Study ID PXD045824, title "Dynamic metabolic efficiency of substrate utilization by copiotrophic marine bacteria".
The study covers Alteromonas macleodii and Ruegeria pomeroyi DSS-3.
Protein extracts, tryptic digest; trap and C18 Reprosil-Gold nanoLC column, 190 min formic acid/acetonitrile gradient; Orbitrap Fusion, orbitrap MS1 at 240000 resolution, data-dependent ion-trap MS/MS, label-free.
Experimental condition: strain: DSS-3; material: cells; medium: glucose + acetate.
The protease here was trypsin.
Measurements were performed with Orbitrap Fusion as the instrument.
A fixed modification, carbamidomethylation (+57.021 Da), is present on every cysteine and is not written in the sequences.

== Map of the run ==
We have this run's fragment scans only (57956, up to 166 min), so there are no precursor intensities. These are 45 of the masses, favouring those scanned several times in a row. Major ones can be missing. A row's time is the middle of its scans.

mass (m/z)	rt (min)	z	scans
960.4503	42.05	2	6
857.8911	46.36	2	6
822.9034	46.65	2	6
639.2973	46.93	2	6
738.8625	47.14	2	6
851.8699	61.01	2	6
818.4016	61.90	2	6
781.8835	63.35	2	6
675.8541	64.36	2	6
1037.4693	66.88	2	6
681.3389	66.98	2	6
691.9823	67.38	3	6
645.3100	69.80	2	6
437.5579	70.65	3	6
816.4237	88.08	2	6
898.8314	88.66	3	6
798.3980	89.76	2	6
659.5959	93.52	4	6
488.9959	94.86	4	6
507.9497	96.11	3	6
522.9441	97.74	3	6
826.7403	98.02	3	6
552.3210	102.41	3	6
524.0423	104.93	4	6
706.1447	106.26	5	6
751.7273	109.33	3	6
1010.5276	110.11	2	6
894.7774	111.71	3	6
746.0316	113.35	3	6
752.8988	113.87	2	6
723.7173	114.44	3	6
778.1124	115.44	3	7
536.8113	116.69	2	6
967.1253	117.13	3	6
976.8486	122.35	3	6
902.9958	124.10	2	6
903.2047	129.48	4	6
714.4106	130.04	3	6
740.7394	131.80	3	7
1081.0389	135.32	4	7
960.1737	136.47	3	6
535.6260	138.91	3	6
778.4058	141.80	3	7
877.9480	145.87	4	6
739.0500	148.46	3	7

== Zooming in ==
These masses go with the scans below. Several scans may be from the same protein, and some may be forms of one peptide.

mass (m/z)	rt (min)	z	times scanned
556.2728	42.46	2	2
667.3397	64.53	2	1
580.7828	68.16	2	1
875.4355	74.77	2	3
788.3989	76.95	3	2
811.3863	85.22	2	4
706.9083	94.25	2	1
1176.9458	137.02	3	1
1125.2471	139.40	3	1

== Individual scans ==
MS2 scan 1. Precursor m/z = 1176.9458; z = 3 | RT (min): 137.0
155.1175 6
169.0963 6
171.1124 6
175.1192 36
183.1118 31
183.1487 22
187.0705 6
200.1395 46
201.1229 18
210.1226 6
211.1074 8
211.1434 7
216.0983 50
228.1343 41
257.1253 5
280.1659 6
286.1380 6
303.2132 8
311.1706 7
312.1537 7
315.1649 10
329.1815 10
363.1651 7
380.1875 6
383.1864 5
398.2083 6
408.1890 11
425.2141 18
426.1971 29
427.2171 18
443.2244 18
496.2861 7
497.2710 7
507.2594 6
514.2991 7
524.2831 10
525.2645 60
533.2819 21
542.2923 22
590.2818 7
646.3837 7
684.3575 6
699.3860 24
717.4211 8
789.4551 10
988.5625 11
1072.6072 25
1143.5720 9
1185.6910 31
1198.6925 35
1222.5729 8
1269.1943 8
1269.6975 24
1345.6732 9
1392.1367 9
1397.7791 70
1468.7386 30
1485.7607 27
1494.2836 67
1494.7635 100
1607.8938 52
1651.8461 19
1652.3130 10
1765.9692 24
Possible identities:
1. QVTNVPSIEYLFNEEGTPLPDLGGIQATLEKR (90%)
From: Peptide O-xylosyltransferase (SPO3319, Q5LN93)
Peak labels: y13 at 1397.7791 | y27 2+ at 1494.2836 | b5-NH3 at 525.2645 | y15 at 1607.8938 | int. TN at 216.0983 | a2 at 200.1395 | b2 at 228.1343 | y1 at 175.1192 | int. VT-H2O at 183.1118 | y11 at 1185.6910 | b4-NH3 at 426.1971 | y27-NH3 2+ at 1485.7607 | y10 at 1072.6072 | y17 at 1765.9692 | y13 2+ at 699.3860 | int. PL-CO at 183.1487 | b5 at 542.2923 | int. PSIE at 427.2171 | int. VT at 201.1229 | b4-H2O at 425.2141 | b4 at 443.2244 | int. VTN at 315.1649 | b3 at 329.1815 | b5-H2O at 524.2831 | y24 2+ at 1345.6732 | b2-NH3 at 211.1074 | y2 at 303.2132 | y6 at 717.4211 | b3-H2O at 311.1706 | y5 at 646.3837 | int. PSIEY at 590.2818 | b3-NH3 at 312.1537 | a5 at 514.2991 | int. PL at 211.1434 | int. EG at 187.0705 | int. LG at 171.1124 | b2-H2O at 210.1226 | int. DLG at 286.1380

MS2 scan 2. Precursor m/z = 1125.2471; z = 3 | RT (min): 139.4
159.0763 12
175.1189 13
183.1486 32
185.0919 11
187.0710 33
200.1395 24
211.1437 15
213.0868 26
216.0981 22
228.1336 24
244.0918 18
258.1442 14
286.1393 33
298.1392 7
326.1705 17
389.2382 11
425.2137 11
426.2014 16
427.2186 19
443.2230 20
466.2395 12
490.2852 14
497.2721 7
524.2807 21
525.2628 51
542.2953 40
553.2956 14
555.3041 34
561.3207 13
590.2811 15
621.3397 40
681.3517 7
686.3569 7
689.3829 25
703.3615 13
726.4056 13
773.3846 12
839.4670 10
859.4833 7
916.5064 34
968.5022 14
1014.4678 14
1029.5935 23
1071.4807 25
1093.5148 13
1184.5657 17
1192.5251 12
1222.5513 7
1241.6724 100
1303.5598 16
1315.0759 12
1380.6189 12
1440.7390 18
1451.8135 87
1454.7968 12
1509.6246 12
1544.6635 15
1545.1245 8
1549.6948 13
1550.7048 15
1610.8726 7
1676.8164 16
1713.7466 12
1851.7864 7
Possible identities:
1. QVTNVPSIEYLFNEEGTPLPDLGGIQATLEK as its M+1 isotope (85%)
From: Peptide O-xylosyltransferase (SPO3319, Q5LN93)
Peak labels: y12 at 1241.6724 | y14 at 1451.8135 | b5-NH3 at 525.2628 | y12 2+ at 621.3397 | b5 at 542.2953 | y9 at 916.5064 | int. DLG at 286.1393 | int. EG at 187.0710 | int. PL-CO at 183.1486 | int. PD at 213.0868 | y6 at 689.3829 | b2 at 228.1336 | a2 at 200.1395 | y10 at 1029.5935 | int. TN at 216.0981 | b5-H2O at 524.2807 | b4 at 443.2230 | int. PSIE at 427.2186 | int. NE at 244.0918 | int. LPD at 326.1705 | b4-NH3 at 426.2014 | int. PL at 211.1437 | int. PSIEY at 590.2811 | b9 at 968.5022 | y2-H2O at 258.1442 | int. PDLGGI at 553.2956 | y4 at 490.2852 | int. PSIEYL at 703.3615 | y14 2+ at 726.4056 | y5 at 561.3207 | int. GT at 159.0763 | int. PS at 185.0919 | y3 at 389.2382 | b4-H2O at 425.2137 | b8 at 839.4670 | y8 at 859.4833

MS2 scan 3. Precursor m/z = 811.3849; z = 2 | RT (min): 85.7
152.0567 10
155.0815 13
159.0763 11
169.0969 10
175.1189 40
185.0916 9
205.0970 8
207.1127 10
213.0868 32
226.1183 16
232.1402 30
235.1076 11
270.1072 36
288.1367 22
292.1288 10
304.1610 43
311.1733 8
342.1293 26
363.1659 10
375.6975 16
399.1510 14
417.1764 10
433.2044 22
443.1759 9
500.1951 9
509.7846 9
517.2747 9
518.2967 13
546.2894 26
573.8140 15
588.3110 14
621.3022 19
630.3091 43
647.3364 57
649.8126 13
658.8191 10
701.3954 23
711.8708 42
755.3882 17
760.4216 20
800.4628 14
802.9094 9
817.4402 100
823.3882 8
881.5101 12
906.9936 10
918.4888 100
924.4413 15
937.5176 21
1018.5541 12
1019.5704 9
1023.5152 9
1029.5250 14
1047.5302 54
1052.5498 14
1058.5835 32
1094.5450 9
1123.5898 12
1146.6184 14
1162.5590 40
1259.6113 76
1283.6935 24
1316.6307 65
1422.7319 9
Possible identities:
1. ASFGPDETGLTLEER (99%)
From: Peptidoglycan-binding protein, putative (SPO3617, Q5LME6)
Peak labels: y8 at 918.4888 | y7 at 817.4402 | y11 at 1259.6113 | y12 at 1316.6307 | y5 at 647.3364 | y9 at 1047.5302 | y11 2+ at 630.3091 | y2 at 304.1610 | y1 at 175.1189 | y10 at 1162.5590 | int. GPD at 270.1072 | int. PD at 213.0868 | y4 at 546.2894 | int. PDE at 342.1293 | b3-H2O at 288.1367 | y3 at 433.2044 | y6 at 760.4216 | y11-H2O 2+ at 621.3022 | y9-H2O at 1029.5250 | int. GPDE at 399.1510 | int. GP at 155.0815 | y12-H2O 2+ at 649.8126 | b2 at 159.0763 | int. SF at 235.1076 | int. SF-CO at 207.1127 | int. FGPD at 417.1764 | int. SFG at 292.1288 | b4 at 363.1659 | y12 2+ at 658.8191 | int. PD-CO at 185.0916 | int. PDETG at 500.1951 | int. PDET at 443.1759 | int. FG at 205.0970

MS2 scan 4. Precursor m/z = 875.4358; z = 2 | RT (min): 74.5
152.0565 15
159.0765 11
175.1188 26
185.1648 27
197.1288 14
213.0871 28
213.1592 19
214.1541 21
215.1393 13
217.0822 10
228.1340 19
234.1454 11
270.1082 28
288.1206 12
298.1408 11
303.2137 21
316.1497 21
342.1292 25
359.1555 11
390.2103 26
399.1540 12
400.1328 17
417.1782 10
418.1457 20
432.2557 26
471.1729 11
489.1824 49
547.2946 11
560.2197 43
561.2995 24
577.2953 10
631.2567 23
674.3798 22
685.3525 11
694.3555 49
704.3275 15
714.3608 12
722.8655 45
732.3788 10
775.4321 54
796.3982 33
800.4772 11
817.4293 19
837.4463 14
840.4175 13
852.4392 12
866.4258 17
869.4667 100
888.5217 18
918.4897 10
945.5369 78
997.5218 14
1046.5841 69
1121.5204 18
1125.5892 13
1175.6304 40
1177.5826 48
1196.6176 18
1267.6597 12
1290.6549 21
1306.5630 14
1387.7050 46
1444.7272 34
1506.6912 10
Against scan 3, the neutral mass is about 128.10 Da heavier. Shared peaks include that scan's b2. Shifted by that mass: scan 3's y1 to 303.2137 (y2 here), y2 to 432.2557 (y3 here), y3 to 561.2995 (y4 here), y4 to 674.3798 (y5 here), y5 to 775.4321 (y6 here).
Possible identities:
1. ASFGPDETGLTLEERK (99%)
From: Peptidoglycan-binding protein, putative (SPO3617, Q5LME6)
Peak labels: y8 at 945.5369 | y9 at 1046.5841 | y6 at 775.4321 | y12 2+ at 694.3555 | y12 at 1387.7050 | y13 2+ at 722.8655 | y10 at 1175.6304 | y13 at 1444.7272 | y14 2+ at 796.3982 | int. PD at 213.0871 | int. GPD at 270.1082 | y3 at 432.2557 | int. PDE at 342.1292 | y4 at 561.2995 | y5 at 674.3798 | y2 at 303.2137 | y11 at 1290.6549 | y7 at 888.5217 | parent-H2O 2+ at 866.4258 | int. LT-H2O at 197.1288 | int. LT at 215.1393 | int. ETG at 288.1206 | y13-NH3 2+ at 714.3608 | int. GPDE at 399.1540 | b2 at 159.0765 | y12-H2O 2+ at 685.3525 | int. FGPD at 417.1782
Likely co-fragmented peptide: QITVDCDVIQADGGTR/2 at m/z 874.42, with y1 at 175.1188 | y4 at 390.2103 | y7 at 704.3275 | y12 at 1306.5630 | y14 at 1506.6912

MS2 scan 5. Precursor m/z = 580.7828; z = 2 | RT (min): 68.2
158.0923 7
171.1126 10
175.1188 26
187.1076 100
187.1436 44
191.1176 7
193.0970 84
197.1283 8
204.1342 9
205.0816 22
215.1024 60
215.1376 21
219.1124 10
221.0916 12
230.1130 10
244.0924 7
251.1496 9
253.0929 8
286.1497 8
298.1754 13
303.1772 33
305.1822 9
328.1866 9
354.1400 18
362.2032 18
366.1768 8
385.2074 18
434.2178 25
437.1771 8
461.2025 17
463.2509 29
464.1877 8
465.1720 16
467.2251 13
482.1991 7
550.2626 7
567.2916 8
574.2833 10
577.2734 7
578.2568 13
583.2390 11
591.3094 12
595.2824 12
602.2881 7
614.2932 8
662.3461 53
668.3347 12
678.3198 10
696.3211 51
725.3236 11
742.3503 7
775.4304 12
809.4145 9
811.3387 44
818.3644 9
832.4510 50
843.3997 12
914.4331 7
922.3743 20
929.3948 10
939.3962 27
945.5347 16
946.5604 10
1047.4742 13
Possible identities:
1. ITQTDHLFAD (99%)
From: Peptide O-xylosyltransferase (SPO3319, Q5LN93)
Peak labels: b6 at 696.3211 | a2 at 187.1436 | y2 at 205.0816 | b2 at 215.1376 | y9 at 1047.4742 | a6 at 668.3347 | b6-H2O at 678.3198 | y8-NH3 at 929.3948 | b7 at 809.4145 | y7 at 818.3644 | b2-H2O at 197.1283 | y5 at 602.2881
Likely co-fragmented peptide: DVLGIAQTGTGK/2 at m/z 580.32, with y2 at 204.1342 | b2 at 215.1024 | y3 at 305.1822 | b3 at 328.1866 | y4 at 362.2032 | b4 at 385.2074 | y5 at 463.2509 | y6 at 591.3094 | y7 at 662.3461 | y8 at 775.4304 | y9 at 832.4510 | y10 at 945.5347

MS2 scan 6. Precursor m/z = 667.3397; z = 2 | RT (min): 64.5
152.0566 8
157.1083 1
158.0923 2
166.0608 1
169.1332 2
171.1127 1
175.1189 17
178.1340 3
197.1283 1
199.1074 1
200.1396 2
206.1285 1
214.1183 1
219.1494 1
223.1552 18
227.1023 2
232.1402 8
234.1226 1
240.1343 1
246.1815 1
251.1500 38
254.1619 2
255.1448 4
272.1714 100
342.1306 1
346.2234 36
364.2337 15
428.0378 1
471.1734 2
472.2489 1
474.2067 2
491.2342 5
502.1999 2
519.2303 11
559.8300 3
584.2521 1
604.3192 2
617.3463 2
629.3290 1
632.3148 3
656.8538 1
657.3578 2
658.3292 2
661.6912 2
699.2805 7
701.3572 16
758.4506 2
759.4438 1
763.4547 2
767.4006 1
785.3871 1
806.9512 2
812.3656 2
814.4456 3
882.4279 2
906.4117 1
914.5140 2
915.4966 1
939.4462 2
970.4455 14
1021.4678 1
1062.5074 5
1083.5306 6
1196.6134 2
Possible identities:
1. HLIPEDEIDPR (99%)
From: Peptide O-xylosyltransferase (SPO3319, Q5LN93)
Peak labels: y2 at 272.1714 | b2 at 251.1500 | b3-H2O at 346.2234 | a2 at 223.1552 | y1 at 175.1189 | b3 at 364.2337 | y8 at 970.4455 | int. PEDEID at 699.2805 | y9 at 1083.5306 | b9 at 1062.5074 | y2-NH3 at 255.1448 | y1-NH3 at 158.0923 | int. PEDE at 471.1734 | y2-H2O at 254.1619 | int. PE at 227.1023 | y10 at 1196.6134 | parent-H2O 2+ at 658.3292 | int. PED at 342.1306 | y5 at 629.3290 | int. PEDEI at 584.2521 | int. PE-CO at 199.1074 | y1-H2O at 157.1083

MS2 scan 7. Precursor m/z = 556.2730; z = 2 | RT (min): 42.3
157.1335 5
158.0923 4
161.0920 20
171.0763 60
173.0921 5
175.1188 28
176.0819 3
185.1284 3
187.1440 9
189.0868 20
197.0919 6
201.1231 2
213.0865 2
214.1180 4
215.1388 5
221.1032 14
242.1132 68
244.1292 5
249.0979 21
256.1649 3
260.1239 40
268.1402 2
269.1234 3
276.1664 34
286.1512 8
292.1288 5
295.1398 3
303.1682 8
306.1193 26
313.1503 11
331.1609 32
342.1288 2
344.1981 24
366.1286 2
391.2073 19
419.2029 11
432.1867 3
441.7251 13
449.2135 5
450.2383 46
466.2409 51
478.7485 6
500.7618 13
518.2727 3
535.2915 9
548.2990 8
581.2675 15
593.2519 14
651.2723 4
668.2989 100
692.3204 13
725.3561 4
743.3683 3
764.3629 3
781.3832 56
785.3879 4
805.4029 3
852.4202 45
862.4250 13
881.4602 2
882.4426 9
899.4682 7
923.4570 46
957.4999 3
Possible identities:
1. STAAISDYQR (99%)
From: Peptidoglycan-binding protein, putative (SPO3617, Q5LME6)
Peak labels: y5 at 668.2989 | b3-H2O at 242.1132 | b2-H2O at 171.0763 | y6 at 781.3832 | y3 at 466.2409 | y8 at 923.4570 | y7 at 852.4202 | b3 at 260.1239 | b4 at 331.1609 | y1 at 175.1188 | b2 at 189.0868 | a2 at 161.0920 | y4 at 581.2675 | b4-H2O at 313.1503 | a4 at 303.1682 | y2-NH3 at 286.1512 | int. TAA at 244.1292 | int. TA at 173.0921 | int. AI-CO at 157.1335 | int. YQ at 292.1288 | y3-NH3 at 449.2135 | y1-NH3 at 158.0923 | y5-NH3 at 651.2723 | y6-NH3 at 764.3629 | int. AI at 185.1284 | int. AAI at 256.1649 | int. SDY at 366.1286 | int. IS at 201.1231

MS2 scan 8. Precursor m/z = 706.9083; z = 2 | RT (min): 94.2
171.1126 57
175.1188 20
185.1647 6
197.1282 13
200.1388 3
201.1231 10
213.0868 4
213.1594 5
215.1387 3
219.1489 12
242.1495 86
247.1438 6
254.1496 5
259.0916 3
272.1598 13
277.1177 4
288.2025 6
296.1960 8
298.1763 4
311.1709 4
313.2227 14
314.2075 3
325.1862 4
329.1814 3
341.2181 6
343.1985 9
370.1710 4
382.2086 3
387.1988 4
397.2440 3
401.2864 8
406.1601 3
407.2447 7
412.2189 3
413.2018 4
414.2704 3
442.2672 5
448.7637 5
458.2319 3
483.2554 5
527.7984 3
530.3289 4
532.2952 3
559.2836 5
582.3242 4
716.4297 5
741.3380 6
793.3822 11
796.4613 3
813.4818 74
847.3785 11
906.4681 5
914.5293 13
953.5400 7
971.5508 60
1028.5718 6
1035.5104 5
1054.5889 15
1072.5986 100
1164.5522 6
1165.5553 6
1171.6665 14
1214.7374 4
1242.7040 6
Possible identities:
1. GLAVTGTPSVELLR (99%)
From: Peptidoglycan-binding protein, putative (SPO3617, Q5LME6)
Peak labels: y10 at 1072.5986 | b3 at 242.1495 | y7 at 813.4818 | y9 at 971.5508 | b2 at 171.1126 | y1 at 175.1188 | y10-H2O at 1054.5889 | y11 at 1171.6665 | a4 at 313.2227 | y8 at 914.5293 | int. AVT at 272.1598 | int. VT at 201.1231 | y3 at 401.2864 | y9-H2O at 953.5400 | y7 2+ at 407.2447 | y2 at 288.2025 | b4 at 341.2181 | y12 at 1242.7040 | y6 at 716.4297 | b5 at 442.2672 | int. AVT-H2O at 254.1496 | y8-H2O 2+ at 448.7637 | b7-H2O at 582.3242 | y4 at 530.3289 | int. PSVE at 413.2018 | y7-NH3 at 796.4613 | int. AVTG at 329.1814 | y10-H2O 2+ at 527.7984 | a5 at 414.2704
Likely co-fragmented peptide: VFEELSFTAPDR/2 at m/z 705.85, with b2 at 247.1438 | y3 at 387.1988 | y4 at 458.2319 | y5 at 559.2836 | y7 at 793.3822 | y8 at 906.4681 | y9 at 1035.5104 | y10 at 1164.5522

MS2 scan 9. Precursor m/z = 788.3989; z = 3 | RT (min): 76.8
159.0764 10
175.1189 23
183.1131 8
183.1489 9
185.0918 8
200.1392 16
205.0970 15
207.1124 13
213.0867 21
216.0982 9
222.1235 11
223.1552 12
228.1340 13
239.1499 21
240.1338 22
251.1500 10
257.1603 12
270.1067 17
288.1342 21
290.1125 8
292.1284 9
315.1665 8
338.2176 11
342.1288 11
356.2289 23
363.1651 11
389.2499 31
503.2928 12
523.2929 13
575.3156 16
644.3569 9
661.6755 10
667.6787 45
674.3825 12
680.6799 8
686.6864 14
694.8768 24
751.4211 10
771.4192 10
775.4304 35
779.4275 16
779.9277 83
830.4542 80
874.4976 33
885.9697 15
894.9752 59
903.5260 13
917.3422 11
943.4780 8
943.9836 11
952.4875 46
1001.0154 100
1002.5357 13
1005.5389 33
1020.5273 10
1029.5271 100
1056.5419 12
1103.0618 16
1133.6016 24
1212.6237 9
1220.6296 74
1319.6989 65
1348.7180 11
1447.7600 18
Compared with scan 4, the neutral mass is about 613.32 Da heavier. The peaks in common include scan 4's b2. Shifted by that mass, divided by the ion's charge: scan 4's y12 2+ to 1001.0154 (y17 2+ here), y13 2+ to 1029.5271 (y18 2+ here), y14 2+ to 1103.0618 (y19 2+ here).
Possible identities:
1. ASFGPDETGLTLEERKELQSR (99%)
From: Peptidoglycan-binding protein, putative (SPO3617, Q5LME6)
Peak labels: y18 2+ at 1029.5271 | y17 2+ at 1001.0154 | y13 2+ at 779.9277 | y14 2+ at 830.4542 | y15 2+ at 894.9752 | y16 2+ at 952.4875 | y11 2+ at 694.8768 | y1 at 175.1189 | b3-H2O at 288.1342 | int. PD at 213.0867 | int. GPD at 270.1067 | y19 2+ at 1103.0618 | int. FG at 205.0970 | y15-H2O 2+ at 885.9697 | y18 3+ at 686.6864 | y8 2+ at 523.2929 | y4 at 503.2928 | y16-NH3 2+ at 943.9836 | int. PDE at 342.1288 | b4 at 363.1651 | y13-NH3 2+ at 771.4192 | y12 2+ at 751.4211 | b2 at 159.0764 | y18-H2O 2+ at 1020.5273 | int. QS at 216.0982 | int. SFG at 292.1284 | y10 2+ at 644.3569 | y16-H2O 2+ at 943.4780 | int. PD-CO at 185.0918
Likely co-fragmented peptide: KQVSQMVTVADLTR/2 at m/z 788.43, with b2 at 257.1603 | b3 at 356.2289 | y3 at 389.2499 | y5 at 575.3156 | y6 at 674.3825 | y7 at 775.4304 | y8 at 874.4976 | y9 at 1005.5389 | y10 at 1133.6016 | y11 at 1220.6296 | y12 at 1319.6989 | y13 at 1447.7600

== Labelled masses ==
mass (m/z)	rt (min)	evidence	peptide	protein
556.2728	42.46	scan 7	STAAISDYQR	Peptidoglycan-binding protein, putative (Q5LME6)
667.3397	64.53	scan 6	HLIPEDEIDPR	Peptide O-xylosyltransferase (Q5LN93)
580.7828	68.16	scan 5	ITQTDHLFAD	Peptide O-xylosyltransferase (Q5LN93)
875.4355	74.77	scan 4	ASFGPDETGLTLEERK	Peptidoglycan-binding protein, putative (Q5LME6)
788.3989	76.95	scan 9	ASFGPDETGLTLEERKELQSR	Peptidoglycan-binding protein, putative (Q5LME6)
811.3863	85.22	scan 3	ASFGPDETGLTLEER	Peptidoglycan-binding protein, putative (Q5LME6)
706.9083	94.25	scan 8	GLAVTGTPSVELLR	Peptidoglycan-binding protein, putative (Q5LME6)
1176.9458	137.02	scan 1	QVTNVPSIEYLFNEEGTPLPDLGGIQATLEKR	Peptide O-xylosyltransferase (Q5LN93)
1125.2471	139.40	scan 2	QVTNVPSIEYLFNEEGTPLPDLGGIQATLEK as its M+1 isotope	Peptide O-xylosyltransferase (Q5LN93)

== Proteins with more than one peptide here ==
- Scans 1, 2, 5 and 6: 4 peptides of Peptide O-xylosyltransferase (SPO3319, Q5LN93). These scans cover residues 227-237, 354-385 and 516-525 of its 525 residues.
- Scans 3, 4, 7, 8 and 9: 5 peptides of Peptidoglycan-binding protein, putative (SPO3617, Q5LME6). These scans cover residues 316-336, 355-364 and 367-380 of its 385 residues.